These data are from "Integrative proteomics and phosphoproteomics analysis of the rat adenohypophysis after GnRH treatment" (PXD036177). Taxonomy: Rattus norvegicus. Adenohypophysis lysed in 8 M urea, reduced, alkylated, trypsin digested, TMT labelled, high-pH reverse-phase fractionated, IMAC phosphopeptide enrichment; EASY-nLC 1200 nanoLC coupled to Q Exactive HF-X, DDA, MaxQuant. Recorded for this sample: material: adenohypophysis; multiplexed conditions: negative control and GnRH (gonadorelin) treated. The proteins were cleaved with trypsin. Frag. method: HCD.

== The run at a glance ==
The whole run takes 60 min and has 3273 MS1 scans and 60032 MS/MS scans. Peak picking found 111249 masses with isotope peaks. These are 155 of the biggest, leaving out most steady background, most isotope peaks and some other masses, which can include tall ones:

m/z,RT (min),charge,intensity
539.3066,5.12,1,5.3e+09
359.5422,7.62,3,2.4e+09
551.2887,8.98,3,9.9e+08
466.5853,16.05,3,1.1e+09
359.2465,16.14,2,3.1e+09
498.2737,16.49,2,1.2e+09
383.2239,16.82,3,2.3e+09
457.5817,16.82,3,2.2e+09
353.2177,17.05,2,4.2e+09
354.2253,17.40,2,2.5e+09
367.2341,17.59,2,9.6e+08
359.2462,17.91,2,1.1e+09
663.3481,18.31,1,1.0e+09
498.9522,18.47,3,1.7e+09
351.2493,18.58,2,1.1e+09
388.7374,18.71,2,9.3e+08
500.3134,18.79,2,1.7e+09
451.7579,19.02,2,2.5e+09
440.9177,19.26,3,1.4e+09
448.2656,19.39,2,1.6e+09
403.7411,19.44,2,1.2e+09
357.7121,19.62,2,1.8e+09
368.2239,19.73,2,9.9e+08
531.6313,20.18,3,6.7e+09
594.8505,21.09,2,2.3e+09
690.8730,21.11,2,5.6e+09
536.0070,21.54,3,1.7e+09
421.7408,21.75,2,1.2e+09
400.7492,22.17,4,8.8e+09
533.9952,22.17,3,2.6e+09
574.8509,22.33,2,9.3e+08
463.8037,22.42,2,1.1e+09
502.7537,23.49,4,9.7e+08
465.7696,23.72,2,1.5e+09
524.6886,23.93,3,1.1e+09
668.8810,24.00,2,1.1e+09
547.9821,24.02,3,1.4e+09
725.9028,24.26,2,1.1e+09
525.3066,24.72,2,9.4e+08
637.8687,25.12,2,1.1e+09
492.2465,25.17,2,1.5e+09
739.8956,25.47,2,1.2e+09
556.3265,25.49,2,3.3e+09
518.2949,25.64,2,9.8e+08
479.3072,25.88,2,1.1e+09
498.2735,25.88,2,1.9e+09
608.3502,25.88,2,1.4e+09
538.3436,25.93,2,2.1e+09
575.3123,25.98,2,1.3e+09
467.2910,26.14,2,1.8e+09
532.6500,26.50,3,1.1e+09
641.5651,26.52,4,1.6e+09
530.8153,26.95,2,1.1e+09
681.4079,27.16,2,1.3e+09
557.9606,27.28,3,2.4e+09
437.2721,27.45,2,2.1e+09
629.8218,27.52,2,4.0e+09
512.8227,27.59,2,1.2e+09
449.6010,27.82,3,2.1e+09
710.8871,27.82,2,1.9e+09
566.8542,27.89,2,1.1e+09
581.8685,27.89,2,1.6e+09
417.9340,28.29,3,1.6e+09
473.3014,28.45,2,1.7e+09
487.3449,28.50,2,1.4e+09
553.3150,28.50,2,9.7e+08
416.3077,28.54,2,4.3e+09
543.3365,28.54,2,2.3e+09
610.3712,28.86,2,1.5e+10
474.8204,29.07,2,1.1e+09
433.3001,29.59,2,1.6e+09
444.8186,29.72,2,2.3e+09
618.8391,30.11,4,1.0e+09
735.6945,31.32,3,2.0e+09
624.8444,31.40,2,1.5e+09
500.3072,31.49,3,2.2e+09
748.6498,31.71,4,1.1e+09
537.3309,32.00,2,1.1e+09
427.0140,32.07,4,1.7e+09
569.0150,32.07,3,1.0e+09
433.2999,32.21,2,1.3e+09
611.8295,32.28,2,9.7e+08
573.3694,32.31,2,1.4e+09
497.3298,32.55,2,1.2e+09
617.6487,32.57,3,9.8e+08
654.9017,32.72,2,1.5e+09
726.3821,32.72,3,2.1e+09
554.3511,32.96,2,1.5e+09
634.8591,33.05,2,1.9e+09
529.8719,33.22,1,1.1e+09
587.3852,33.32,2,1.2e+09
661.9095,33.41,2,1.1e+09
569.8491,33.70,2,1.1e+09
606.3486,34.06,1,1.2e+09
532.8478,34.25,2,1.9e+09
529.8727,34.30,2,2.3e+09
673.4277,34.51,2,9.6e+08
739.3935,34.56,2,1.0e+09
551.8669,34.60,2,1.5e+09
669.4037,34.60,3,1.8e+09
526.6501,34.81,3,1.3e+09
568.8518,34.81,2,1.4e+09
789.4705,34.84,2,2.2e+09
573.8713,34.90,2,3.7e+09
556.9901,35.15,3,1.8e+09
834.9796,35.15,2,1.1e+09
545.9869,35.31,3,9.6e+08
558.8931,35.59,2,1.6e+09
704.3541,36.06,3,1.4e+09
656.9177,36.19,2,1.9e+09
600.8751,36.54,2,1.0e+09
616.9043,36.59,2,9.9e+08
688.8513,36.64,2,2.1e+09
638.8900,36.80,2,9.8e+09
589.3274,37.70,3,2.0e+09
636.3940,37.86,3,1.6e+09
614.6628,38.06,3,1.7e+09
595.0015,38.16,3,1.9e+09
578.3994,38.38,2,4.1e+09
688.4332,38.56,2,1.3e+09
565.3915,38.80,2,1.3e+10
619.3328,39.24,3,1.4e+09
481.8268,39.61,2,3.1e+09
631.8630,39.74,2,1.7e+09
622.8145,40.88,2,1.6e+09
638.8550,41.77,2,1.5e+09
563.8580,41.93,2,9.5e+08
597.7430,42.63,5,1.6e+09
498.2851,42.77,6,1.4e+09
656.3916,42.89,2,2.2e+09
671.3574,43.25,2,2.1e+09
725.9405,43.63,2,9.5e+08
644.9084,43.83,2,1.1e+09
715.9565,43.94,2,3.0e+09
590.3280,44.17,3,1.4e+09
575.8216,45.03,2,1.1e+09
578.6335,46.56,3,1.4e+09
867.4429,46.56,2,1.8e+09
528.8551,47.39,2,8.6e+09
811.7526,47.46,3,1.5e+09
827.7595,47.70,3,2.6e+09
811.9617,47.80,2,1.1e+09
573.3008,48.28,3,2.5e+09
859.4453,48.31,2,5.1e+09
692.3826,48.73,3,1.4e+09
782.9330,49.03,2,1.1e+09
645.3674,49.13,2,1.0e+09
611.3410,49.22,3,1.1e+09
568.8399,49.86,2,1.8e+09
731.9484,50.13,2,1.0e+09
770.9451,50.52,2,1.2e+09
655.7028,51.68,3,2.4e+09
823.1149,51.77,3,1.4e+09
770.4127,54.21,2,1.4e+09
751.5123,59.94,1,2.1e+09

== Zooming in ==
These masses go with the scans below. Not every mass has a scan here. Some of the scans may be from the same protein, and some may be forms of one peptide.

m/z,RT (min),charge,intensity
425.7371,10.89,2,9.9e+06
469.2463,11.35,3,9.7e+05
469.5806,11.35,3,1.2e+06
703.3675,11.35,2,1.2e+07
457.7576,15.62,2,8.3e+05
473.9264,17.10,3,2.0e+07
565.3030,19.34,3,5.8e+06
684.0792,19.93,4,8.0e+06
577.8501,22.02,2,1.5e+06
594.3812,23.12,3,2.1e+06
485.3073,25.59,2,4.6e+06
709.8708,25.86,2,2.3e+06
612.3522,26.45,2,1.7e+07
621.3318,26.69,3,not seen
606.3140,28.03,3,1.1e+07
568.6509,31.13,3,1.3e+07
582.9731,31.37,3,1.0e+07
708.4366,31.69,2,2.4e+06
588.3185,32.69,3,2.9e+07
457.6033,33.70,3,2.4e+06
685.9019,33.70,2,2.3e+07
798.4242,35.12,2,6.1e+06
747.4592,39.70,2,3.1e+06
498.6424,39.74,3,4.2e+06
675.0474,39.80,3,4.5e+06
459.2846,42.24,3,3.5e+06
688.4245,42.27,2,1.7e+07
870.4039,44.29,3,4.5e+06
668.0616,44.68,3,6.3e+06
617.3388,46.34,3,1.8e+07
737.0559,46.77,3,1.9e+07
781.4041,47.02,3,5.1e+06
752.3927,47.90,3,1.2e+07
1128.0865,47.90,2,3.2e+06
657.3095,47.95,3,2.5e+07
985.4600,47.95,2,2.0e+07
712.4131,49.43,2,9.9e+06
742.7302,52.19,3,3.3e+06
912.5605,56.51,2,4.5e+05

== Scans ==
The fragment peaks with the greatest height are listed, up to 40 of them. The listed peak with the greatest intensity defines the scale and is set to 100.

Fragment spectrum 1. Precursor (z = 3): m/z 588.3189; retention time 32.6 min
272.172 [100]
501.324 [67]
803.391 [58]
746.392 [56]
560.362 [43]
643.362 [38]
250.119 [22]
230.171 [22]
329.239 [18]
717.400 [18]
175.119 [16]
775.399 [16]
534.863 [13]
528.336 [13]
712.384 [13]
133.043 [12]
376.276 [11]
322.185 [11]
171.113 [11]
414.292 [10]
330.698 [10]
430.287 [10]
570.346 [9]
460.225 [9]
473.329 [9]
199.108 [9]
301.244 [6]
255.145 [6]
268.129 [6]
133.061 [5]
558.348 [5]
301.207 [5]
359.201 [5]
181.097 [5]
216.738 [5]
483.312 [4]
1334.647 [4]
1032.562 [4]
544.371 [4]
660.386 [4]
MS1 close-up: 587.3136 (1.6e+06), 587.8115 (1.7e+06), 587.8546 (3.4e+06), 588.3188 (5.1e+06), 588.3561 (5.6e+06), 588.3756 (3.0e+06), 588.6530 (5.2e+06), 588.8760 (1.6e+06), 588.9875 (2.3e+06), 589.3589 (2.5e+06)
Ions assigned: 175.119 (y1), 230.171 (tag ion), 255.145 (y2-NH3), 272.172 (y2), 460.225 (b2), 570.346 (internal-DK[+229.1629]P), 643.362 (y9-H2O++), 746.392 (b9++)
Top candidate: [+229.1629]-DDK[+229.1629]PFDLSDPR (prob. 0.90)
Source protein: Neural cell adhesion molecule L1-like protein (Chl1, M0RC17)

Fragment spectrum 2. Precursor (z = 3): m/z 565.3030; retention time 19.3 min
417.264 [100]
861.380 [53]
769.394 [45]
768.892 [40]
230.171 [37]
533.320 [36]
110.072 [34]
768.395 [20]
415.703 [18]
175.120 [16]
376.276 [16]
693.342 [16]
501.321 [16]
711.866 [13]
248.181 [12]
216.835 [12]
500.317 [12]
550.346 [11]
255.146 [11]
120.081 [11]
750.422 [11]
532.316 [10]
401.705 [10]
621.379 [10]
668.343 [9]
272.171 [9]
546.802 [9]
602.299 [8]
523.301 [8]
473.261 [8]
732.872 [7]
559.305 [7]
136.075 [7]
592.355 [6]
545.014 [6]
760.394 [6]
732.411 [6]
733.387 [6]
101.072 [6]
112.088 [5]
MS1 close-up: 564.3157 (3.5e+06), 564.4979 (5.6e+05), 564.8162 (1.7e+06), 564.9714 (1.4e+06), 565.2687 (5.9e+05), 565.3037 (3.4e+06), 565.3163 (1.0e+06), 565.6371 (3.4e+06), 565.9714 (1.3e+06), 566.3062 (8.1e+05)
Ions assigned: 112.088 (Imm-R-NH3), 120.081 (Imm-F), 175.120 (y1), 230.171 (tag ion), 255.146 (y2-NH3), 272.171 (y2), 417.264 (y5++), 473.261 (b3), 546.802 (y8++), 559.305 (p-H2O+++), 602.299 (b4), 668.343 (y11++), 711.866 (b10++), 760.394 (b11++), 861.380 (b7)
Top candidate: [+229.1629]-EGGEGSDFGK[+229.1629]PR (prob. 0.99)
Source protein: 5-azacytidine induced gene 1 (Predicted), isoform CRA_a (Cep131, A6HLA8)

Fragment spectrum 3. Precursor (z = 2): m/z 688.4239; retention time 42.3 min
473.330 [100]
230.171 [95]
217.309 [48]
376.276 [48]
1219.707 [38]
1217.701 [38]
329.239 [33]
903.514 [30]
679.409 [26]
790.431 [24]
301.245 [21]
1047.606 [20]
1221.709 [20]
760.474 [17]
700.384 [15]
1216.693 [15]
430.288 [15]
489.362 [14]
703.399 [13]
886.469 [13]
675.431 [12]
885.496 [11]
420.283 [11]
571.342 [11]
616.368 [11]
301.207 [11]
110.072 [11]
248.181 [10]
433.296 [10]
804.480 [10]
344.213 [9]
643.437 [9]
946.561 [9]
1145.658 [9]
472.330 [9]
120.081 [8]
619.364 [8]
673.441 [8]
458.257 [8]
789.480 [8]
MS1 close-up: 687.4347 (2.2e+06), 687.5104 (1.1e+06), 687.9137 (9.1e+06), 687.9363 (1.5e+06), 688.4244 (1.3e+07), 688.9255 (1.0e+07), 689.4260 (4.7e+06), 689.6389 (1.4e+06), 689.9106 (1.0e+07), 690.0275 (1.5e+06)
Ions assigned: 230.171 (tag ion), 301.245 (a1), 329.239 (b1), 376.276 (y1), 430.288 (b2), 473.330 (y2), 616.368 (b3), 673.441 (y4), 703.399 (b4), 760.474 (y5), 790.431 (b5), 885.496 (b6-H2O), 903.514 (b6), 946.561 (y6), 1047.606 (y7)
Top candidate: [+229.1629]-VTWSSIPK[+229.1629] (prob. 0.99)
Source protein: Neural cell adhesion molecule L1-like protein (Chl1, M0RC17)

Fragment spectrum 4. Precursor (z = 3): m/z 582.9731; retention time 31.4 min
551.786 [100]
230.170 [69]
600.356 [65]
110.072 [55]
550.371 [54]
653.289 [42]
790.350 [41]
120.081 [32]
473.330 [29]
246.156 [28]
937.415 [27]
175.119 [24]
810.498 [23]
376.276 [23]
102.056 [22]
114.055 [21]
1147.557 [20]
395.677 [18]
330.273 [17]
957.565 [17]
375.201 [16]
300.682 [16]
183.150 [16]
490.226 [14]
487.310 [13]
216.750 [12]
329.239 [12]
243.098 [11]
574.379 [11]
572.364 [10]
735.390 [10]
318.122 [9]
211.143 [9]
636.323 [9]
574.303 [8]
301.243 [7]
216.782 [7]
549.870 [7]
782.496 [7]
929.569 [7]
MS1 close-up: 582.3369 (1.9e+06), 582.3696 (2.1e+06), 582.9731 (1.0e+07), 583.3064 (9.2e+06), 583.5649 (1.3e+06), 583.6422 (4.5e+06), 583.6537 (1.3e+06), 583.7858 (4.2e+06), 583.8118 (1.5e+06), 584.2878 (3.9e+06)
Ions assigned: 102.056 (Imm-E), 110.072 (Imm-H), 114.055 (b1), 120.081 (Imm-F), 175.119 (y1), 183.150 (internal-PL-CO), 211.143 (internal-PL), 230.170 (tag ion), 243.098 (b2), 246.156 (y2), 300.682 (b3++), 375.201 (y3), 395.677 (y6++), 487.310 (internal-EK[+229.1629]), 490.226 (y4), 572.364 (a3), 600.356 (b3), 653.289 (y5), 782.496 (a5), 790.350 (y6), 810.498 (b5), 929.569 (a6), 937.415 (y7), 957.565 (b6), 1147.557 (y9)
Top candidate: [+42.0106]-AEK[+229.1629]PLFHYDEAR (prob. 0.99)
Source protein: Glutathione S-transferase A6 (Gsta6, Q6AXY0)

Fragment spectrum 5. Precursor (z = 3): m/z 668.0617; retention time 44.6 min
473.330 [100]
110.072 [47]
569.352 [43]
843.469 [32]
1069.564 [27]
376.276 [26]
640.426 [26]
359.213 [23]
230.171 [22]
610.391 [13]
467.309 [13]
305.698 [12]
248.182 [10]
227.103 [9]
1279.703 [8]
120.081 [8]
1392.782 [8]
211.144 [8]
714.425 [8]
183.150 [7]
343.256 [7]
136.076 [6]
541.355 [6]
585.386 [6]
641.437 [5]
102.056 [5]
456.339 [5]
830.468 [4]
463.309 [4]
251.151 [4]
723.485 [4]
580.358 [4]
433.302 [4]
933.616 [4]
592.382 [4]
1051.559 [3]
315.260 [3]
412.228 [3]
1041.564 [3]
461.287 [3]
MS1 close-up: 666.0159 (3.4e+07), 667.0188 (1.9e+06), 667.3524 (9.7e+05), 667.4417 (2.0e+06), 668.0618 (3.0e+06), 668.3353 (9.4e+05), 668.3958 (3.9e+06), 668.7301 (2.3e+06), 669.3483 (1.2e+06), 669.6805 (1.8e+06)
Ions assigned: 102.056 (Imm-E), 110.072 (Imm-H), 183.150 (internal-PL-CO), 211.144 (internal-PL), 227.103 (internal-EP), 230.171 (tag ion), 251.151 (internal-LH), 305.698 (y3++), 315.260 (a1), 343.256 (b1), 376.276 (y1), 456.339 (b2), 461.287 (internal-PLLH), 467.309 (y6++), 473.330 (y2), 580.358 (y8++), 585.386 (b3), 592.382 (y3-H2O), 610.391 (y3), 714.425 (b4), 830.468 (y12++), 843.469 (b5), 933.616 (y6), 1041.564 (a7), 1051.559 (b7-H2O), 1069.564 (b7), 1279.703 (b9), 1392.782 (b10)
Top candidate: [+229.1629]-LLEEEPEPLLHPK[+229.1629] (prob. 0.99)
Source protein: 5-azacytidine induced gene 1 (Predicted), isoform CRA_a (Cep131, A6HLA8)

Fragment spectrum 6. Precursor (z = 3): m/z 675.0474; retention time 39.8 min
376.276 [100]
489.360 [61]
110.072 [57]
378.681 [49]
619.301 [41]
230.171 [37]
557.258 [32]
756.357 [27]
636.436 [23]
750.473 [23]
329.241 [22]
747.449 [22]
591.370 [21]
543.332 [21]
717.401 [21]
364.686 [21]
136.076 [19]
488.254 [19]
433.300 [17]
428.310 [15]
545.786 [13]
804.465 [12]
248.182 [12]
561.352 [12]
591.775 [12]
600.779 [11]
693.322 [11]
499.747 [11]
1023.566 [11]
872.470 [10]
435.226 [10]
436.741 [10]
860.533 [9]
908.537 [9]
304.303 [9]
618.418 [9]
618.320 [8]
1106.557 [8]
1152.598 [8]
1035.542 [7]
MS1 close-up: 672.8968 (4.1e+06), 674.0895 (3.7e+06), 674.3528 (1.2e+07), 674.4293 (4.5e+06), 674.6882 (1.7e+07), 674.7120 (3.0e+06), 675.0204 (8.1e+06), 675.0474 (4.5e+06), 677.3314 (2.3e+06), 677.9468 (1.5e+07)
Ions assigned: 136.076 (Imm-Y), 230.171 (tag ion), 329.241 (b1), 376.276 (y1), 591.370 (y3), 872.470 (b7), 1035.542 (b8), 1106.557 (b9)
Top candidate: [+229.1629]-VDGSVNAYAINVSQK[+229.1629] (prob. 0.99)
Source protein: U4/U6.U5 small nuclear ribonucleoprotein 27 kDa protein (Snrnp27, A6IAY9)
Probable second peptide in the scan: [+229.1629]-EEMHLEDSANFIK[+229.1629] [z=3] - 488.254 (b2), 489.360 (y2), 619.301 (b3), 750.473 (y4), 756.357 (b4), 908.537 (y6), 1023.566 (y7)

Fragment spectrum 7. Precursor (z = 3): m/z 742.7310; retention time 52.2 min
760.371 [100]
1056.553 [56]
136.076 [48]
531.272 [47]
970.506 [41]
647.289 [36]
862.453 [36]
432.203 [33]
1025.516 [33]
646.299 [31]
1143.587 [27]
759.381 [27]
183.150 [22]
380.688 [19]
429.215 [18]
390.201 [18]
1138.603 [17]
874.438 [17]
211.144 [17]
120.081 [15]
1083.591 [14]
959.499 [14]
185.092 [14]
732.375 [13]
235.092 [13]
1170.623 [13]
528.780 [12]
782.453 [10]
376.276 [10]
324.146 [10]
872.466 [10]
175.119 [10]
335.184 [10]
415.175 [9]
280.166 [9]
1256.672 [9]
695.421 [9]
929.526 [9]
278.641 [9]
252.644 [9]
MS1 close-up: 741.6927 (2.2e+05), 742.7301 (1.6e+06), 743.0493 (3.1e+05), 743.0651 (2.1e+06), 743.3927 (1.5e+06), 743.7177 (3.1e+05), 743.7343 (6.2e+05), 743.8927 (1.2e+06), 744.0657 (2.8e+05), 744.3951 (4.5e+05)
Ions assigned: 175.119 (y1), 183.150 (internal-LP-CO), 185.092 (internal-SP), 211.144 (internal-LP), 390.201 (b1), 415.175 (y3-NH3), 432.203 (y3), 528.780 (y9++), 531.272 (y4), 646.299 (y5), 647.289 (b3), 732.375 (a4), 759.381 (y6), 760.371 (b4), 872.466 (y7), 959.499 (y8), 970.506 (b6), 1056.553 (y9), 1083.591 (b7), 1143.587 (y10), 1170.623 (b8), 1256.672 (y11)
Top candidate: [+229.1629]-C[+57.0215]PC[+57.0215]LPLLSPSLLDVPC[+57.0215]R (prob. 0.99)
Source protein: Glycogen debranching enzyme (Agl, A6HVA9)

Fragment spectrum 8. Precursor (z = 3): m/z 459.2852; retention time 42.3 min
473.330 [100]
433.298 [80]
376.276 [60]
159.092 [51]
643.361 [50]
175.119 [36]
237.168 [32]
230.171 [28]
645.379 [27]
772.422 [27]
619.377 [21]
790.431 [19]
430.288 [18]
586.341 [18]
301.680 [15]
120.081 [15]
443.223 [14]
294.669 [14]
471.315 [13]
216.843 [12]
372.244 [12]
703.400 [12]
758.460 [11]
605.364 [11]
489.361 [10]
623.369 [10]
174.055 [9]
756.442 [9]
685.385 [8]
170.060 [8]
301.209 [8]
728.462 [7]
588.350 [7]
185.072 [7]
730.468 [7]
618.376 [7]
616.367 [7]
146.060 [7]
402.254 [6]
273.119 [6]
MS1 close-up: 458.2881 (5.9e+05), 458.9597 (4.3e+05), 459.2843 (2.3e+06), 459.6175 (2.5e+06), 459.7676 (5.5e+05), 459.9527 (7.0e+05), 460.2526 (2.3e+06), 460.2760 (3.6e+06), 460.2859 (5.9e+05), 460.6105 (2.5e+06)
Same neutral mass as scan 3, at another charge and at about the same time. The peaks in common include that scan's b2, b3, b4, b5, y1 and y2.
Ions assigned: 159.092 (Imm-W), 230.171 (tag ion), 237.168 (y2++), 376.276 (y1), 430.288 (b2), 473.330 (y2), 616.367 (b3), 685.385 (b4-H2O), 703.400 (b4), 772.422 (b5-H2O), 790.431 (b5)
Top candidate: [+229.1629]-VTWSSIPK[+229.1629] (prob. 0.99)
Source protein: Neural cell adhesion molecule L1-like protein (Chl1, M0RC17)

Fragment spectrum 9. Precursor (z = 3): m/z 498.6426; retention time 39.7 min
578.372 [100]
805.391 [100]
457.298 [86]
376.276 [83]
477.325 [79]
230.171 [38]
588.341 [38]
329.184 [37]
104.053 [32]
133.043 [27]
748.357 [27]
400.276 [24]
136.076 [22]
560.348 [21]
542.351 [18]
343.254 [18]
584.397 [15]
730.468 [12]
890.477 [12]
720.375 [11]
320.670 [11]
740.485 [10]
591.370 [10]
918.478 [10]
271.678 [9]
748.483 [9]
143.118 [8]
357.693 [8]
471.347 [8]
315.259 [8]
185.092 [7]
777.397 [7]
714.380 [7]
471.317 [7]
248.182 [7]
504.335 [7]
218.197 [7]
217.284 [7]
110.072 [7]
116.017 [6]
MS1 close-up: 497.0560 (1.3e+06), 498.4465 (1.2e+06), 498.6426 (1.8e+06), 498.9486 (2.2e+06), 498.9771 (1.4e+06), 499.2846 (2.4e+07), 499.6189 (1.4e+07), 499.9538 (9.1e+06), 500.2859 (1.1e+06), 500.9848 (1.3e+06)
Ions assigned: 136.076 (Imm-Y), 230.171 (tag ion), 315.259 (a1), 343.254 (b1), 376.276 (y1), 471.317 (b2), 504.335 (y2), 584.397 (b3), 591.370 (y3), 740.485 (b5)
Top candidate: [+229.1629]-IQLVGYSQK[+229.1629] (prob. 0.99)
Source protein: Integrator complex subunit 9 (Ints9, A0A8I6A9P4)

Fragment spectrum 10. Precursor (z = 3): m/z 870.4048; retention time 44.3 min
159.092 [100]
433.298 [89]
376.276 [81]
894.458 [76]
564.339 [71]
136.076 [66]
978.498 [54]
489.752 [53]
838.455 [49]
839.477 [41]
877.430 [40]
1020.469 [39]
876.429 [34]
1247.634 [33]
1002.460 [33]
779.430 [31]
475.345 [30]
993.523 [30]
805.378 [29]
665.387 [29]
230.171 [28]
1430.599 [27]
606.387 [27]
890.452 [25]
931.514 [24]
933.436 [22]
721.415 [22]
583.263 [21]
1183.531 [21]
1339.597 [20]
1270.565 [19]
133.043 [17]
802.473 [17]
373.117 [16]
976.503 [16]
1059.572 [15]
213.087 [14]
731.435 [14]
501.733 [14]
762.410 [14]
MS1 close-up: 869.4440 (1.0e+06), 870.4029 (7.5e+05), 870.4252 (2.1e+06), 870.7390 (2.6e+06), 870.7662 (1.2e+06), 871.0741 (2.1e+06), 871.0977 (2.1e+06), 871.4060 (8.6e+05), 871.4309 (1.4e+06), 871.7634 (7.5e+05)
Ions assigned: 133.043 (Imm-C(cam)), 136.076 (Imm-Y), 159.092 (Imm-W), 230.171 (tag ion), 376.276 (y1), 433.298 (y2), 564.339 (y3), 665.387 (y4), 762.410 (y5-NH3), 779.430 (y5), 805.378 (b5), 877.430 (y6-NH3), 894.458 (y6), 933.436 (b7), 976.503 (y7-NH3), 993.523 (y7), 1002.460 (b8-H2O), 1020.469 (b8), 1183.531 (b9), 1270.565 (b10), 1430.599 (b11)
Top candidate: [+229.1629]-TTEEDAGSYSC[+57.0215]WVDNTMGK[+229.1629] (prob. 0.99)
Source protein: Neural cell adhesion molecule L1-like protein (Chl1, M0RC17)

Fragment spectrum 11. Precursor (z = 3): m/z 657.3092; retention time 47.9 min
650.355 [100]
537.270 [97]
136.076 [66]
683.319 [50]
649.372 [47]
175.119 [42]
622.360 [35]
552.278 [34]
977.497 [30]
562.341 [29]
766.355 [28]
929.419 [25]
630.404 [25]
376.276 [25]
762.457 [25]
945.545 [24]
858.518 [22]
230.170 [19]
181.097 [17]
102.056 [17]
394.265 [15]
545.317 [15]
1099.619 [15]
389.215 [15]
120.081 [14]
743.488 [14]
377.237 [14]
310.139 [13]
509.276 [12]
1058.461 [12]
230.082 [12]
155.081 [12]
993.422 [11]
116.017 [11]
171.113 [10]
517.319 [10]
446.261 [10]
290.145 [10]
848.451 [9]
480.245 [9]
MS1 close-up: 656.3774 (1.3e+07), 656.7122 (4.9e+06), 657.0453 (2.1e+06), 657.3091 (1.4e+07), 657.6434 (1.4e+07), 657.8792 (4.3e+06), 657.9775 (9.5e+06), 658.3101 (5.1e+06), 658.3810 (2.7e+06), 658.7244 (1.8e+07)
Ions assigned: 102.056 (Imm-E), 120.081 (Imm-F), 136.076 (Imm-Y), 175.119 (y1), 230.170 (tag ion), 290.145 (y2), 377.237 (b1), 389.215 (y3), 509.276 (a2), 537.270 (b2), 552.278 (y4), 622.360 (a3), 650.355 (b3), 683.319 (y5), 766.355 (y6-CH4SO), 848.451 (b5), 929.419 (y7-CH4SO), 977.497 (b6), 993.422 (y7), 1058.461 (y8-CH4SO)
Top candidate: [+229.1629]-FC[+57.0215]IPTEYM[+15.9949]MYVDR (prob. 0.98)
Source protein: Thyrotropin subunit beta (Tshb, P04652)

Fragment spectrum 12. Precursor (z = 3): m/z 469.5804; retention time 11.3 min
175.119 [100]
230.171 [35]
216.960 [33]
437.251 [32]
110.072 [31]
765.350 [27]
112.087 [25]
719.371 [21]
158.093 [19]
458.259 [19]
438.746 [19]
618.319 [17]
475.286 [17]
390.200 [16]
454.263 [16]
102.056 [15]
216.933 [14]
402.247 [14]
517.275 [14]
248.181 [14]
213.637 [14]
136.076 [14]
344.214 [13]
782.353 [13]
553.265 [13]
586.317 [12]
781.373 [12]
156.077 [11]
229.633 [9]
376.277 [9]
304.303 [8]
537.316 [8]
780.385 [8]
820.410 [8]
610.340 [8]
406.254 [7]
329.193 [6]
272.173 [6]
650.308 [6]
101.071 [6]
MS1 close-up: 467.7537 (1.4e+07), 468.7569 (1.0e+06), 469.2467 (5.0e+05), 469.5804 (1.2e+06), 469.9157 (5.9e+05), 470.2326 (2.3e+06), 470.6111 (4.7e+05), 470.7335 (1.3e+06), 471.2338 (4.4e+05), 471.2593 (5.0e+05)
Ions assigned: 101.071 (Imm-Q), 112.087 (Imm-R-NH3), 158.093 (y1-NH3), 175.119 (y1), 230.171 (tag ion), 344.214 (b1), 402.247 (y3), 458.259 (b2), 517.275 (y4), 586.317 (b3), 618.319 (y5), 719.371 (y6)
Top candidate: [+229.1629]-NNQTTTDNLR at M+1 (prob. 0.99)
Source protein: CCR4-NOT transcription complex subunit 10 (Cnot10, Q5XIA4)

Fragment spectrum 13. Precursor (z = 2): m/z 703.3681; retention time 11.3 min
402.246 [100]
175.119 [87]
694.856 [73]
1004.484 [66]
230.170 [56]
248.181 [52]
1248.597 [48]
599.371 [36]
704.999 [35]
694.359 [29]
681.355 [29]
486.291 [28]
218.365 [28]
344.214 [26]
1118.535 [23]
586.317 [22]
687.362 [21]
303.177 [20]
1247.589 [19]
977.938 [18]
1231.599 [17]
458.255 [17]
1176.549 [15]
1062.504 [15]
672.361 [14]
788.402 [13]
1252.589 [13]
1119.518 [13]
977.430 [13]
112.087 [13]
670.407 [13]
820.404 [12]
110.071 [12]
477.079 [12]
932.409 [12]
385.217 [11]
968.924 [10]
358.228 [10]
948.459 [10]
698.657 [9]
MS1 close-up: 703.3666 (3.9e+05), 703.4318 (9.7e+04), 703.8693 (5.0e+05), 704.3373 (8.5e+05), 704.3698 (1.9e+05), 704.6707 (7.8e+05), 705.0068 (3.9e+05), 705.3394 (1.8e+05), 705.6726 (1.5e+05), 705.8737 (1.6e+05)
Ions assigned: 112.087 (Imm-R-NH3), 175.119 (y1), 230.170 (tag ion), 344.214 (b1), 385.217 (y3-NH3), 402.246 (y3), 458.255 (b2), 586.317 (b3), 687.362 (b4), 694.359 (p-H2O++), 694.856 (p-NH3++), 788.402 (b5), 820.404 (y7), 948.459 (y8), 1004.484 (b7), 1062.504 (y9), 1118.535 (b8), 1231.599 (b9)
Top candidate: [+229.1629]-NNQTTTDNLR (prob. 0.99)
Source protein: CCR4-NOT transcription complex subunit 10 (Cnot10, Q5XIA4)

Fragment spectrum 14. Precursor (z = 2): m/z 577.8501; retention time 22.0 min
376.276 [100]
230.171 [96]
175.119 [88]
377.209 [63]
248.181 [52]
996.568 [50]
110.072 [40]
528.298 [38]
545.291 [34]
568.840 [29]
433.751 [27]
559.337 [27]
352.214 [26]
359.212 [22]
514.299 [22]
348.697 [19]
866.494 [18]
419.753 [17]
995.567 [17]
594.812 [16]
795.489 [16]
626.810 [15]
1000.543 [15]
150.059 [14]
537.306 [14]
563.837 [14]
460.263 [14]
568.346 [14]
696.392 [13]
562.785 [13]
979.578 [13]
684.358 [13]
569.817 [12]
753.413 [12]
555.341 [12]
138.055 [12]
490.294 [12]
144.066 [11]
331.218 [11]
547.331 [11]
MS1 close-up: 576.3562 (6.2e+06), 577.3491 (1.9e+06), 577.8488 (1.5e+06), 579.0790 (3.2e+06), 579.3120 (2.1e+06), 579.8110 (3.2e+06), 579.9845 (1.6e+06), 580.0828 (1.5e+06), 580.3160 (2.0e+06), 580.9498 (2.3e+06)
Ions assigned: 110.072 (Imm-H), 175.119 (y1), 230.171 (tag ion), 331.218 (a1), 348.697 (b4++), 359.212 (b1), 377.209 (b5++), 433.751 (b6++), 460.263 (b2), 490.294 (b7++), 559.337 (b3), 568.346 (p-H2O++), 568.840 (p-NH3++), 696.392 (b4), 753.413 (b5), 795.489 (y7), 866.494 (b6), 979.578 (b7)
Top candidate: [+229.1629]-ETVHGLLR at M+1 (prob. 0.98)
Source protein: Neural cell adhesion molecule L1-like protein (Chl1, M0RC17)

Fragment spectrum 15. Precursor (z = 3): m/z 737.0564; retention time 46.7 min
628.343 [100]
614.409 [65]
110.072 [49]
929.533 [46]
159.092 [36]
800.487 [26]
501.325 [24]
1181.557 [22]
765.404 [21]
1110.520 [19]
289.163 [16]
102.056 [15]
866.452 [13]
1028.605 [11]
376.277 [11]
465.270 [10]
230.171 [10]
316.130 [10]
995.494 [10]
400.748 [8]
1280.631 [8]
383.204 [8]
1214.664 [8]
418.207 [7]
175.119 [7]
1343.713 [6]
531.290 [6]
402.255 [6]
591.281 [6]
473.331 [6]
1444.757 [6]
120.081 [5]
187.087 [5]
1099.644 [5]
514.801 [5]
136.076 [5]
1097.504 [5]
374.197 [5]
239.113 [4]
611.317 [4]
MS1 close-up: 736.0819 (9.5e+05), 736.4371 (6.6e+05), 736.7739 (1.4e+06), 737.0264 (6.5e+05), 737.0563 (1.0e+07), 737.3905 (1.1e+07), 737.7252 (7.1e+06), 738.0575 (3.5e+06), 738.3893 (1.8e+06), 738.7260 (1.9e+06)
Ions assigned: nothing assigned
Top candidate: unassigned

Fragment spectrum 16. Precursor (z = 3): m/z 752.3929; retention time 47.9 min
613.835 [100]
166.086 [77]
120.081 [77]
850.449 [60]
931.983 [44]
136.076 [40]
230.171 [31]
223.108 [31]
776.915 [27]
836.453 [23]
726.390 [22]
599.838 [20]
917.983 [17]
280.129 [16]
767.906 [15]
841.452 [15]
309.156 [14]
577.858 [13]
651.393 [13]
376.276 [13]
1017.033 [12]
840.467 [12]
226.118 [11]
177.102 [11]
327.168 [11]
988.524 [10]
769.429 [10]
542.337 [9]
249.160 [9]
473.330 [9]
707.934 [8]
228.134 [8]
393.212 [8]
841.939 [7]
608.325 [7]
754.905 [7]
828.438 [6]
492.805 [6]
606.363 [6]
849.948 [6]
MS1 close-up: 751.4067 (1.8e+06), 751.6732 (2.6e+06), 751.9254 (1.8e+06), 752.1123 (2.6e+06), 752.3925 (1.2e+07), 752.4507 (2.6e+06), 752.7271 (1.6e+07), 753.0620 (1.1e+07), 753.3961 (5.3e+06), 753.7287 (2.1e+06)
Ions assigned: 120.081 (Imm-F), 136.076 (Imm-Y), 166.086 (y1), 223.108 (y2), 226.118 (internal-PQ), 228.134 (internal-LGG), 230.171 (tag ion), 280.129 (y3), 309.156 (internal-PQT-H2O), 327.168 (internal-PQT), 393.212 (y4), 608.325 (b3), 613.835 (b6++), 726.390 (b8++), 767.906 (b9-H2O++), 776.915 (b9++), 841.939 (b10-NH3++), 850.449 (b10++), 931.983 (b11++), 988.524 (b12++), 1017.033 (b13++)
Top candidate: [+229.1629]-TNYC[+57.0215]TK[+229.1629]PQTFYLGGF (prob. 0.99)
Source protein: Thyrotropin subunit beta (Tshb, P04652)

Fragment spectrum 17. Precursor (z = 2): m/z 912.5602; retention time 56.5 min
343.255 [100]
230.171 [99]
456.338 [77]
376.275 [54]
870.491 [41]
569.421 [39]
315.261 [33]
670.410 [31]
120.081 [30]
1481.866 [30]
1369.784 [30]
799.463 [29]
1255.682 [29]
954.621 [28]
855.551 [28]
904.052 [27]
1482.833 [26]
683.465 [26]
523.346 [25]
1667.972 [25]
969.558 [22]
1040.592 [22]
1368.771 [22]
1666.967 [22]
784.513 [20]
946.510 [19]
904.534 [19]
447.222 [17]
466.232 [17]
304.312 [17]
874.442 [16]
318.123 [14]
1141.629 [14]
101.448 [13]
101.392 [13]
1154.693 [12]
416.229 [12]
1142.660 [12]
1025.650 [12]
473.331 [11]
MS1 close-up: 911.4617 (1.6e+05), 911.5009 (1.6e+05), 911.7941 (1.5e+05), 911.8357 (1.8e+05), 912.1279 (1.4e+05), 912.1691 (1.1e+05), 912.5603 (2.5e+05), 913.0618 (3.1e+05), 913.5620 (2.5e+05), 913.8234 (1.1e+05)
Ions assigned: 120.081 (Imm-F), 230.171 (tag ion), 315.261 (a1), 343.255 (b1), 376.275 (y1), 447.222 (internal-VAEF), 456.338 (b2), 523.346 (y2), 569.421 (b3), 670.410 (y3), 683.465 (b4), 784.513 (b5), 799.463 (y4), 855.551 (b6), 870.491 (y5), 904.052 (p-NH3++), 954.621 (b7), 969.558 (y6), 1025.650 (b8), 1040.592 (y7), 1141.629 (y8), 1154.693 (b9), 1255.682 (y9), 1368.771 (y10), 1369.784 (y10 isotope), 1481.866 (y11)
Top candidate: [+229.1629]-IILNTAVAEFFK[+229.1629] (prob. 0.99)
Source protein: CCR4-NOT transcription complex subunit 10 (Cnot10, Q5XIA4)

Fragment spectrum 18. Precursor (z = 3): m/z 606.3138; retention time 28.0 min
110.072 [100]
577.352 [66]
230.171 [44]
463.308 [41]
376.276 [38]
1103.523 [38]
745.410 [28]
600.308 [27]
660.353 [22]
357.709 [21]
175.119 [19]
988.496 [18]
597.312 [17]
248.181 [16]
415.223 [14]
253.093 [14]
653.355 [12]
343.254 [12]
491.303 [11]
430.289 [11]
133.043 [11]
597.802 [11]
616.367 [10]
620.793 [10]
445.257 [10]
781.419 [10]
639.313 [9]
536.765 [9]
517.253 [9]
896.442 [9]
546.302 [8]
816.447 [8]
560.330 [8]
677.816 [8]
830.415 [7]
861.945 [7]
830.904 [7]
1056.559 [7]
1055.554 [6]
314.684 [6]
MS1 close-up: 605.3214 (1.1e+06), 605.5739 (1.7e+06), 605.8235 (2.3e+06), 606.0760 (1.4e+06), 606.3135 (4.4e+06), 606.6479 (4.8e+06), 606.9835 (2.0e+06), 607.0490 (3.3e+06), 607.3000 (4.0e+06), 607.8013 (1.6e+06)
Ions assigned: 110.072 (Imm-H), 230.171 (tag ion), 253.093 (internal-DH), 343.254 (b1), 357.709 (y4++), 376.276 (y1), 415.223 (y5++), 430.289 (b2), 463.308 (y2), 536.765 (y8++), 560.330 (y3-NH3), 577.352 (y3), 600.308 (p-H2O+++), 616.367 (b3), 620.793 (b9++), 677.816 (b10++), 745.410 (b4), 816.447 (b5), 988.496 (b7), 1103.523 (b8)
Top candidate: [+229.1629]-LSWEAGDDHNSK[+229.1629] (prob. 0.99)
Source protein: Neural cell adhesion molecule L1-like protein (Chl1, M0RC17)
Probable second peptide in the scan: [+229.1629]-SQTNLTNC[+57.0215]PFHDQPHLMR [z=4] - 175.119 (y1), 653.355 (y5), 660.353 (b4), 781.419 (y6), 896.442 (y7)

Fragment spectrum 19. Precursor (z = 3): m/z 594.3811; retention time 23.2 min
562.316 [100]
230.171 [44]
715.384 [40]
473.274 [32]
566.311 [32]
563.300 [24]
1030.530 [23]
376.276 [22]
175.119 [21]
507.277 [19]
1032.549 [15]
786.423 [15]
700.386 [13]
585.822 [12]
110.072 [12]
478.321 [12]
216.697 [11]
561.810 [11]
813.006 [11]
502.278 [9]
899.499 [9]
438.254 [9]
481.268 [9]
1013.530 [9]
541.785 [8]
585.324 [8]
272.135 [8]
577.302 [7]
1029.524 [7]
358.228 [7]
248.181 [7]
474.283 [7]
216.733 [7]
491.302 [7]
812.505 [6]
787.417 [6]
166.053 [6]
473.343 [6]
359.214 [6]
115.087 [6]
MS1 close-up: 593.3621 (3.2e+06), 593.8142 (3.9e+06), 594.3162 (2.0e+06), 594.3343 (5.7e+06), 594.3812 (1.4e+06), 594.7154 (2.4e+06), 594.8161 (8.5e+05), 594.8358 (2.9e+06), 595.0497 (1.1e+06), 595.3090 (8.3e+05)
Ions assigned: 230.171 (tag ion), 376.276 (y1), 478.321 (b5++)
Top candidate: [+229.1629]-AK[+229.1629]PLSPGAQPK[+229.1629] (prob. 0.50)
Source protein: RNA-binding protein 33 (Rbm33, D3ZTA8), if the peptide is right

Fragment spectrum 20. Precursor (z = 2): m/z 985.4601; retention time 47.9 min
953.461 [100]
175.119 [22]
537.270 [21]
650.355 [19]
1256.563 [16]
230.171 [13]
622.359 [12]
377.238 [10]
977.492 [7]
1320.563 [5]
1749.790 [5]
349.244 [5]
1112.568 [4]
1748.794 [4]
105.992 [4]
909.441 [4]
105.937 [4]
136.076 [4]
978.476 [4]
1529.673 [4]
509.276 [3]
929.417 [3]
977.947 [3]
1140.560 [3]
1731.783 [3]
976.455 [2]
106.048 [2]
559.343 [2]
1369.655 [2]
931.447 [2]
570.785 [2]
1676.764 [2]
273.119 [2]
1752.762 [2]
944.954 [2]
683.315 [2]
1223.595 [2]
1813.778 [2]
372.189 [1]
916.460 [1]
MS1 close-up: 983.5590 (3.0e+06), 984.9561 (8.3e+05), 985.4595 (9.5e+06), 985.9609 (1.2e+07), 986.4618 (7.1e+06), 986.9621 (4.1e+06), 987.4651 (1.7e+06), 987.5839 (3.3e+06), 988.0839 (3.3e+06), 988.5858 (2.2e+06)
Same neutral mass as scan 11, in a different charge state and at about the same time. Shared peaks include that scan's b1, b2, b3, b6, y1 and y5.
Ions assigned: 136.076 (Imm-Y), 175.119 (y1), 230.171 (tag ion), 273.119 (y2-NH3), 349.244 (a1), 372.189 (y3-NH3), 377.238 (b1), 509.276 (a2), 537.270 (b2), 622.359 (a3), 650.355 (b3), 683.315 (y5), 929.417 (y7-CH4SO), 953.461 (p-CH4SO++), 976.455 (p-H2O++), 977.492 (b6), 1112.568 (a7), 1140.560 (b7), 1223.595 (b8-CH4SO), 1256.563 (y10-CH4SO), 1320.563 (y10), 1369.655 (y11-CH4SO), 1529.673 (y12-CH4SO)
Top candidate: [+229.1629]-FC[+57.0215]IPTEYM[+15.9949]MYVDR (prob. 0.95)
Source protein: Thyrotropin subunit beta (Tshb, P04652)

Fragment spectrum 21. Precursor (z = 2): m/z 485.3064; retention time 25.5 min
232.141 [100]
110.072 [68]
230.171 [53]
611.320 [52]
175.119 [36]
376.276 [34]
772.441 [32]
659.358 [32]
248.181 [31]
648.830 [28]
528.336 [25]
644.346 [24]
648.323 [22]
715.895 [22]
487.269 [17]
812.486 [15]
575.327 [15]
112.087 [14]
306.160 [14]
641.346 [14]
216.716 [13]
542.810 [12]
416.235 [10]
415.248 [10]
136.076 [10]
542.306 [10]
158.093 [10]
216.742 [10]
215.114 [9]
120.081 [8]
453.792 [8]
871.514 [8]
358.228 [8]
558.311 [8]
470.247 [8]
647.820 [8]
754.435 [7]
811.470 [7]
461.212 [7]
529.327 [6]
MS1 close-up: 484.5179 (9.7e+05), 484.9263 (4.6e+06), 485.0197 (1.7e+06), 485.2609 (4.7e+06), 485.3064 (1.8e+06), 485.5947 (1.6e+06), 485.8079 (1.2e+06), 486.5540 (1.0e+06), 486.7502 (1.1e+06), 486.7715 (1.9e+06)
Ions assigned: 112.087 (Imm-R-NH3), 158.093 (y1-NH3), 175.119 (y1), 215.114 (y2-NH3), 230.171 (tag ion), 232.141 (y2), 415.248 (b2), 528.336 (b3)
Top candidate: [+229.1629]-NALPIGR (prob. 0.85); alternatively [+229.1629]-QGLPGLR (prob. 0.10)
Another sequence also explains some of the peaks.
Source protein: DNA-directed RNA polymerase subunit beta (Polr3b, A0ABK0L8N3)

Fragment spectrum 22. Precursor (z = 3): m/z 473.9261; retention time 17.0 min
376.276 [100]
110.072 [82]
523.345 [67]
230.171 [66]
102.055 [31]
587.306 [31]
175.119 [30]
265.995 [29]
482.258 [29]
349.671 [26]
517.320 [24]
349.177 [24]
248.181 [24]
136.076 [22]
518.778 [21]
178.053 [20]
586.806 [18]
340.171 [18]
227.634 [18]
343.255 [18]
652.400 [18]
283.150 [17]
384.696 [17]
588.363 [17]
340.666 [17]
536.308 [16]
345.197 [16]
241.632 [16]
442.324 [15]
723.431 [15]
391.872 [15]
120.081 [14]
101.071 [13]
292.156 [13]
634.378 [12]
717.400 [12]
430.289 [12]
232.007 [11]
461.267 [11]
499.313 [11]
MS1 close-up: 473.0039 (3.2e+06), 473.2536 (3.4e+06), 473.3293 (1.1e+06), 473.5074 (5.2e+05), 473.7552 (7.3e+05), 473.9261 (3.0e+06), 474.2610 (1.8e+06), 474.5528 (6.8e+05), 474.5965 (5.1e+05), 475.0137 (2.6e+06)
Ions assigned: 110.072 (Imm-H), 120.081 (Imm-F), 230.171 (tag ion), 241.632 (b2++), 283.150 (b3-H2O++), 292.156 (b3++), 340.171 (b4-H2O++), 340.666 (b4-NH3++), 345.197 (b1), 349.177 (b4++), 376.276 (y1), 384.696 (b5++), 482.258 (b2), 523.345 (y2), 634.378 (y3-H2O), 723.431 (y4)
Top candidate: [+229.1629]-DHTNAQ[+0.9840]FK[+229.1629] (prob. 0.80); alternatively [+229.1629]-DHTN[+0.9840]AQFK[+229.1629] (prob. 0.20)
These differ only in where the modification sits.
Source protein: NADH dehydrogenase [ubiquinone] iron-sulfur protein 3, mitochondrial (Ndufs3, D3ZG43)

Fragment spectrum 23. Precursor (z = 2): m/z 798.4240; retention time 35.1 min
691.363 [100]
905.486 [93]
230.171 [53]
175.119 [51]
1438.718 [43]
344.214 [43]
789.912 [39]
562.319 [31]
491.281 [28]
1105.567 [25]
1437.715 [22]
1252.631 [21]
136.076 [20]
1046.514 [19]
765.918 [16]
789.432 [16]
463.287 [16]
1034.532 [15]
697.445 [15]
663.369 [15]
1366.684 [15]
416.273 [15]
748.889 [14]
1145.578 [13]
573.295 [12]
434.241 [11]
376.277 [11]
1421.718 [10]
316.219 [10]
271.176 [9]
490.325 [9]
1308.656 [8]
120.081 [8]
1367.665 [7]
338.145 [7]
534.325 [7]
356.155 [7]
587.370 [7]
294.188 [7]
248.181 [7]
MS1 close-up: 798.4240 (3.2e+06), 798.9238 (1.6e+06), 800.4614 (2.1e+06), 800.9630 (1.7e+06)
Ions assigned: 120.081 (Imm-F), 136.076 (Imm-Y), 175.119 (y1), 230.171 (tag ion), 271.176 (y2-NH3), 316.219 (a1), 344.214 (b1), 356.155 (internal-PGSN), 434.241 (y3-NH3), 463.287 (a2), 491.281 (b2), 534.325 (a3), 562.319 (b3), 663.369 (a4), 691.363 (b4), 789.912 (p-NH3++), 905.486 (y8), 1034.532 (y9), 1046.514 (b8), 1105.567 (y10), 1145.578 (b9), 1252.631 (y11), 1308.656 (b10), 1421.718 (b11)
Top candidate: [+229.1629]-NFAEPGSNVYLR (prob. 0.99)
Source protein: Glycogen debranching enzyme (Agl, A6HVA9)

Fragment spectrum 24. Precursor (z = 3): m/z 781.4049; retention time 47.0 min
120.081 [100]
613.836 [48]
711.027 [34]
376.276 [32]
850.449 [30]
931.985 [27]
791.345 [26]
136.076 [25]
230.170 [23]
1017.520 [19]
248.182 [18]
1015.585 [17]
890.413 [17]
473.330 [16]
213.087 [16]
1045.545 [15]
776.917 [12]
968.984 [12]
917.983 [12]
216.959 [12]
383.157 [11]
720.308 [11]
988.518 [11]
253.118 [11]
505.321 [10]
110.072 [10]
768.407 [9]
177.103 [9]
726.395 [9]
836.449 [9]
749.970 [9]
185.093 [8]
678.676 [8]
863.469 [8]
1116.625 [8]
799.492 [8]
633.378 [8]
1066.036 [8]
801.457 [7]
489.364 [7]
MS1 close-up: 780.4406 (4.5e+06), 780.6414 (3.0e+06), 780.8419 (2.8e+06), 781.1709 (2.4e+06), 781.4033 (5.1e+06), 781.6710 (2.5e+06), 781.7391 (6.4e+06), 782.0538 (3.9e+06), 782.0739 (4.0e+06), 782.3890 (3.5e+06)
Relative to scan 16, this peptide measures about 87.04 Da heavier. Recurring here: that scan's b6++, b8++, b9++, b10++, b11++ and b12++. Shifted by that mass: that scan's y1 to 253.118 (y2 here).
Ions assigned: 120.081 (Imm-F), 136.076 (Imm-Y), 230.170 (tag ion), 253.118 (y2), 613.836 (b6++), 726.395 (b8++), 768.407 (b9-NH3++), 776.917 (b9++), 850.449 (b10++), 931.985 (b11++), 988.518 (b12++), 1045.545 (b14++)
Top candidate: [+229.1629]-TNYC[+57.0215]TK[+229.1629]PQTFYLGGFS (prob. 0.85)
Source protein: Thyrotropin subunit beta (Tshb, P04652)

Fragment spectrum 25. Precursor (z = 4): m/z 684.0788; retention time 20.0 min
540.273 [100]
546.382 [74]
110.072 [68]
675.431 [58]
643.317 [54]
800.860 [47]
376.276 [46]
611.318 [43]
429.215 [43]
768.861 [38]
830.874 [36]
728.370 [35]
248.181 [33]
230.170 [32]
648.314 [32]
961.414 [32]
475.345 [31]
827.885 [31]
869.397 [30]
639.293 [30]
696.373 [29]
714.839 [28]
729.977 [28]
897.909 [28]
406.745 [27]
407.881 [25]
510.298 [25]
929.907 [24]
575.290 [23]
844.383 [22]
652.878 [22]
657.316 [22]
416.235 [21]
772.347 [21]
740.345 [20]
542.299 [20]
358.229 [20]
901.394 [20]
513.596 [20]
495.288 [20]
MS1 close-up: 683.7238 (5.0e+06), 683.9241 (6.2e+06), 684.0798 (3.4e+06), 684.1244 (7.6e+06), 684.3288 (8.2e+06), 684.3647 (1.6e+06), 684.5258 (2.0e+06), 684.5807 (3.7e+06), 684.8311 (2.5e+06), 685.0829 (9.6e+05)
Ions assigned: 110.072 (Imm-H), 230.170 (tag ion), 376.276 (y1), 406.745 (y5++), 429.215 (b2-H2O), 475.345 (y2), 540.273 (b5++), 546.382 (y3), 648.314 (b7++), 675.431 (y4), 729.977 (b14+++), 827.885 (y12++), 830.874 (b10++), 961.414 (b12++)
Top candidate: [+229.1629]-C[+57.0215]GK[+229.1629]C[+57.0215]N[+0.9840]TDYSDC[+57.0215]THEAVK[+229.1629] (prob. 0.98)
Source protein: Thyrotropin subunit beta (Tshb, P04652)

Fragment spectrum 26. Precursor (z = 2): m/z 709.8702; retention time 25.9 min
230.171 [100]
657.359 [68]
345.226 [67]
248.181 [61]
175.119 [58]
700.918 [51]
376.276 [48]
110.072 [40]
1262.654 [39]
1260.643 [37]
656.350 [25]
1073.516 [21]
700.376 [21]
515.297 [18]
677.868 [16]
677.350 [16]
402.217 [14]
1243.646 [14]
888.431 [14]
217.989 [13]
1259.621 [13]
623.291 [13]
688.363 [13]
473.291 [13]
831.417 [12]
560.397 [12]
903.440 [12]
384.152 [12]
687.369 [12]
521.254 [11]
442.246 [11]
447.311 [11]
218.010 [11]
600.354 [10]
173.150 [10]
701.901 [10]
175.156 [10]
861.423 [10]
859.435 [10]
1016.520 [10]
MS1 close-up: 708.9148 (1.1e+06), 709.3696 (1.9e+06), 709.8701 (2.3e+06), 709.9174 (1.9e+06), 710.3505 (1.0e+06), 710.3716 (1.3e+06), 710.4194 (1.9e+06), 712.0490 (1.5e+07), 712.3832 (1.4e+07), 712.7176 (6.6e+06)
Ions assigned: nothing assigned
Top candidate: unassigned

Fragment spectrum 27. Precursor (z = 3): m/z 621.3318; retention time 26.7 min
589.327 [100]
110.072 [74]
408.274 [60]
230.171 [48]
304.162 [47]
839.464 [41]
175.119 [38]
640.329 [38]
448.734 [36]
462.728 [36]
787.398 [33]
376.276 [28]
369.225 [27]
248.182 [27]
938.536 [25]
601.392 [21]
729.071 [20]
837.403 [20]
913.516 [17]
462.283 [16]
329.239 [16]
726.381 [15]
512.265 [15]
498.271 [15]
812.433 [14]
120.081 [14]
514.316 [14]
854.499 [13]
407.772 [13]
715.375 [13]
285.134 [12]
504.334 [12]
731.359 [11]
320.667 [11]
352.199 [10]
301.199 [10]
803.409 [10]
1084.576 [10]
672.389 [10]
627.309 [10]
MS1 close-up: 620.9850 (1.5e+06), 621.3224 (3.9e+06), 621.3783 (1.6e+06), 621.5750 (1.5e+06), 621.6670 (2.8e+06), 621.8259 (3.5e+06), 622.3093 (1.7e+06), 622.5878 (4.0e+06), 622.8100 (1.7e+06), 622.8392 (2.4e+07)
Ions assigned: 110.072 (Imm-H), 120.081 (Imm-F), 175.119 (y1), 230.171 (tag ion), 285.134 (internal-FH), 320.667 (b4++), 352.199 (y3-NH3), 369.225 (y3), 462.728 (b6++), 498.271 (y4), 512.265 (b7++), 627.309 (y5), 640.329 (b4), 726.381 (y6), 787.398 (b5), 839.464 (y7), 938.536 (y8)
Top candidate: [+229.1629]-ASHDFHVIVEEPPR (prob. 0.99)
Source protein: Neural cell adhesion molecule L1-like protein (Chl1, M0RC17)

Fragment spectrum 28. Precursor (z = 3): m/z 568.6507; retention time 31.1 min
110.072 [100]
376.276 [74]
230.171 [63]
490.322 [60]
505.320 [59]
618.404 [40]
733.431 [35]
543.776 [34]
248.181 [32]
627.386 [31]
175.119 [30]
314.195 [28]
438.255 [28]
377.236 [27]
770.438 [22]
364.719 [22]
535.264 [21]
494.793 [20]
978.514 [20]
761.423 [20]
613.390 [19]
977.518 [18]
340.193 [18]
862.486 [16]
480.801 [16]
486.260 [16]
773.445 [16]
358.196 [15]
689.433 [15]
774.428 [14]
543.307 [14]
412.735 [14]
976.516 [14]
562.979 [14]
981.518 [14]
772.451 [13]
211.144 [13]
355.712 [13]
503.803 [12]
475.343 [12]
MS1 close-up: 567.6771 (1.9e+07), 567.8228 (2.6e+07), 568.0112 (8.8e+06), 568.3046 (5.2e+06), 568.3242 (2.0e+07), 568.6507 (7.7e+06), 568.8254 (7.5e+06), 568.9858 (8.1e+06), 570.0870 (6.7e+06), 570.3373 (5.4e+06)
Ions assigned: 110.072 (Imm-H), 230.171 (tag ion), 314.195 (b3++), 355.712 (b4-H2O++), 364.719 (b4++), 376.276 (y1), 377.236 (b1), 412.735 (b5-H2O++), 486.260 (b6++), 490.322 (b2), 505.320 (y2), 535.264 (b7-NH3++), 543.776 (b7++), 562.979 (p-NH3+++), 618.404 (y3), 627.386 (b3), 733.431 (y4), 976.516 (y6)
Top candidate: [+229.1629]-FIHTNEDLEK[+229.1629] (prob. 0.99)
Source protein: Glutathione S-transferase A6 (Gsta6, Q6AXY0)

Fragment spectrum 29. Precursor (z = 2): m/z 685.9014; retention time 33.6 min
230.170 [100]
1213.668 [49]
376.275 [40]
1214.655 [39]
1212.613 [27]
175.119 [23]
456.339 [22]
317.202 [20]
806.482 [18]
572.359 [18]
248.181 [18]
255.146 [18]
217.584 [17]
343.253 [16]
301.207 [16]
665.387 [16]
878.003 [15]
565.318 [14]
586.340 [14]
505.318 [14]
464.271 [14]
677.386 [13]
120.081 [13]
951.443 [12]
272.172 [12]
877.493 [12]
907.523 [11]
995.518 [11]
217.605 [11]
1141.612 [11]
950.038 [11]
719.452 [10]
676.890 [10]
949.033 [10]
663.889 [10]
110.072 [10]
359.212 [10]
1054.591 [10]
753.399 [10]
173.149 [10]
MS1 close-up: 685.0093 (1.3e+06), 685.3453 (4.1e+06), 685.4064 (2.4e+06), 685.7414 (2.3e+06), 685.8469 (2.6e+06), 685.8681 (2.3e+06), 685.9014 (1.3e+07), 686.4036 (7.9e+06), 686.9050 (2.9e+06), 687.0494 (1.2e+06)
Ions assigned: 120.081 (Imm-F), 230.170 (tag ion), 317.202 (b1), 376.275 (y1), 464.271 (b2), 505.318 (y2), 565.318 (b3), 676.890 (p-H2O++), 677.386 (p-NH3++), 719.452 (y4), 753.399 (b5), 806.482 (y5), 907.523 (y6), 995.518 (b7), 1054.591 (y7)
Top candidate: [+229.1629]-SFTSTLEK[+229.1629] (prob. 0.99)
Source protein: RIKEN cDNA 2510039O18 gene like (2510039O18Rikl, A0A8I5ZM35)

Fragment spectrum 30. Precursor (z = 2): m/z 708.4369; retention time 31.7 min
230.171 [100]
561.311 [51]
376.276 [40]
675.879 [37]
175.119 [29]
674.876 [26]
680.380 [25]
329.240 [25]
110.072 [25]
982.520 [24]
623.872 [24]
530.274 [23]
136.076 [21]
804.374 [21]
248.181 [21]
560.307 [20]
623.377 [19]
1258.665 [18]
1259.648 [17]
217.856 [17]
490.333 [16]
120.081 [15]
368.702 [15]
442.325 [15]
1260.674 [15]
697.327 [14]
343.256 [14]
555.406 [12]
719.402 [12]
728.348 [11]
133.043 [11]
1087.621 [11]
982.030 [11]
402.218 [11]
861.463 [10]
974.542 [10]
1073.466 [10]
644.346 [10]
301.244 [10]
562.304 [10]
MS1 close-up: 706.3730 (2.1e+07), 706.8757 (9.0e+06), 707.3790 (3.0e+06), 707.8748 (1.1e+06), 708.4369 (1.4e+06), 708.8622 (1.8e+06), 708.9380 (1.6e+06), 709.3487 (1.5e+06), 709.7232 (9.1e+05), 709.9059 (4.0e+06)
Ions assigned: 230.171 (tag ion), 301.244 (a1), 329.240 (b1), 376.276 (y1), 442.325 (b2), 555.406 (b3), 644.346 (y4-H2O), 861.463 (y6), 974.542 (y7), 1087.621 (y8)
Top candidate: [+229.1629]-VILAQGDNK[+229.1629] (prob. 0.99)
Source protein: DNA-directed RNA polymerase subunit beta (Polr3b, A0ABK0L8N3)

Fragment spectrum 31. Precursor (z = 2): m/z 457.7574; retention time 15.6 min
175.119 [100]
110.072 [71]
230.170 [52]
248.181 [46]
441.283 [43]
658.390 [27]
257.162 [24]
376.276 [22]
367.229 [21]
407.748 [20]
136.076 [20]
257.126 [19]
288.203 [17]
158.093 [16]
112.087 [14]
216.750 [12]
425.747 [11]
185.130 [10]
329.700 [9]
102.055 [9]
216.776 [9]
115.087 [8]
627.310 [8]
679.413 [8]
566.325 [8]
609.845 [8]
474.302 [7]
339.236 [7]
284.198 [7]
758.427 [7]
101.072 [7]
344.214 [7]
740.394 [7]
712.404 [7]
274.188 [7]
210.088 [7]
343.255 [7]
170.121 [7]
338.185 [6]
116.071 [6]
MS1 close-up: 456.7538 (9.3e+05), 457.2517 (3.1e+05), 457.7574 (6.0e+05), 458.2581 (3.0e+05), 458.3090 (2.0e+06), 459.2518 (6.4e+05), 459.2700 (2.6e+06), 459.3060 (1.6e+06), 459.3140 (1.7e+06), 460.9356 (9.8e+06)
Ions assigned: nothing assigned
Top candidate: no confident match

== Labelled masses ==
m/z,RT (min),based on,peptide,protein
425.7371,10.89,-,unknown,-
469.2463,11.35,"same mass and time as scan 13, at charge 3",[+229.1629]-NNQTTTDNLR,Cnot10
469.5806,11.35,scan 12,[+229.1629]-NNQTTTDNLR at M+1,Cnot10
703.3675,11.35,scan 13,[+229.1629]-NNQTTTDNLR,Cnot10
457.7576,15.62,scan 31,unknown,-
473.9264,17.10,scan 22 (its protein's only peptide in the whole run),[+229.1629]-DHTNAQ[+0.9840]FK[+229.1629] (site uncertain),Ndufs3 (rests on one peptide)
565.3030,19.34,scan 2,[+229.1629]-EGGEGSDFGK[+229.1629]PR,Cep131
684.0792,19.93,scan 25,[+229.1629]-C[+57.0215]GK[+229.1629]C[+57.0215]N[+0.9840]TDYSDC[+57.0215]THEAVK[+229.1629],Tshb
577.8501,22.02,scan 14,[+229.1629]-ETVHGLLR at M+1,Chl1
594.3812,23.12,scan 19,[+229.1629]-AK[+229.1629]PLSPGAQPK[+229.1629] (only a guess),"Rbm33, if the peptide is right"
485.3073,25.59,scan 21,[+229.1629]-NALPIGR,Polr3b
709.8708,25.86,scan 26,unknown,-
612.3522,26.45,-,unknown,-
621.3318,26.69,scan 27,[+229.1629]-ASHDFHVIVEEPPR,Chl1
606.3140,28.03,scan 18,[+229.1629]-LSWEAGDDHNSK[+229.1629],Chl1
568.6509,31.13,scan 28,[+229.1629]-FIHTNEDLEK[+229.1629],Gsta6
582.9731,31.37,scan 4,[+42.0106]-AEK[+229.1629]PLFHYDEAR,Gsta6
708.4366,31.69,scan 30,[+229.1629]-VILAQGDNK[+229.1629],Polr3b
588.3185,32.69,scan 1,[+229.1629]-DDK[+229.1629]PFDLSDPR,Chl1
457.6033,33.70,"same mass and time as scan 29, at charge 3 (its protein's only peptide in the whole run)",[+229.1629]-SFTSTLEK[+229.1629],RIKEN cDNA 2510039O18 gene like (A0A8I5ZM35) (rests on one peptide)
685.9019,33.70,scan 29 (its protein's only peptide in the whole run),[+229.1629]-SFTSTLEK[+229.1629],RIKEN cDNA 2510039O18 gene like (A0A8I5ZM35) (rests on one peptide)
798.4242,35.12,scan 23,[+229.1629]-NFAEPGSNVYLR,Agl
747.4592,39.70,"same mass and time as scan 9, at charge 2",[+229.1629]-IQLVGYSQK[+229.1629],Ints9
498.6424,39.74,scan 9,[+229.1629]-IQLVGYSQK[+229.1629],Ints9
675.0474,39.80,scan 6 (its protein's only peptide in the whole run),[+229.1629]-VDGSVNAYAINVSQK[+229.1629],Snrnp27 (rests on one peptide)
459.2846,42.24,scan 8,[+229.1629]-VTWSSIPK[+229.1629],Chl1
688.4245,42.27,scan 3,[+229.1629]-VTWSSIPK[+229.1629],Chl1
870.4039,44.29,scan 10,[+229.1629]-TTEEDAGSYSC[+57.0215]WVDNTMGK[+229.1629],Chl1
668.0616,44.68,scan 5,[+229.1629]-LLEEEPEPLLHPK[+229.1629],Cep131
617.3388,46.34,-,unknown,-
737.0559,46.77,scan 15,unknown,-
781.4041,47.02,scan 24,[+229.1629]-TNYC[+57.0215]TK[+229.1629]PQTFYLGGFS,Tshb
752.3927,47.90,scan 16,[+229.1629]-TNYC[+57.0215]TK[+229.1629]PQTFYLGGF,Tshb
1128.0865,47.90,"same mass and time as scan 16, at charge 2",[+229.1629]-TNYC[+57.0215]TK[+229.1629]PQTFYLGGF,Tshb
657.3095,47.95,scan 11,[+229.1629]-FC[+57.0215]IPTEYM[+15.9949]MYVDR,Tshb
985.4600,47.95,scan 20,[+229.1629]-FC[+57.0215]IPTEYM[+15.9949]MYVDR,Tshb
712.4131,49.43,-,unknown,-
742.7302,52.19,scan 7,[+229.1629]-C[+57.0215]PC[+57.0215]LPLLSPSLLDVPC[+57.0215]R,Agl
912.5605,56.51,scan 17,[+229.1629]-IILNTAVAEFFK[+229.1629],Cnot10

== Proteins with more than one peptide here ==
- Scans 1, 3, 8, 10, 14, 18 and 27: 6 peptides of Neural cell adhesion molecule L1-like protein (Chl1, M0RC17). These scans cover residues 71-81, 334-347, 499-517, 645-656 and 843-858 of its 1224 residues.
- Scans 2 and 5: 2 peptides of 5-azacytidine induced gene 1 (Predicted), isoform CRA_a (Cep131, A6HLA8). These scans cover residues 217-228 and 455-467 of its 1069 residues.
- Scans 4 and 28: 2 peptides of Glutathione S-transferase A6 (Gsta6, Q6AXY0). These scans cover residues 2-13 and 34-43 of its 222 residues.
- Scans 7 and 23: 2 peptides of Glycogen debranching enzyme (Agl, A6HVA9). These scans cover residues 470-481 and 1053-1069 of its 1532 residues.
- Scans 11, 16, 20, 24 and 25: 4 peptides of Thyrotropin subunit beta (Tshb, P04652). These scans cover residues 21-33 and 105-137 of its 138 residues.
- Scans 12, 13 and 17: 2 peptides of CCR4-NOT transcription complex subunit 10 (Cnot10, Q5XIA4). These scans cover residues 63-84 of its 744 residues.
- Scans 21 and 30: 2 peptides of DNA-directed RNA polymerase subunit beta (Polr3b, A0ABK0L8N3). These scans cover residues 129-135 and 342-350 of its 1133 residues.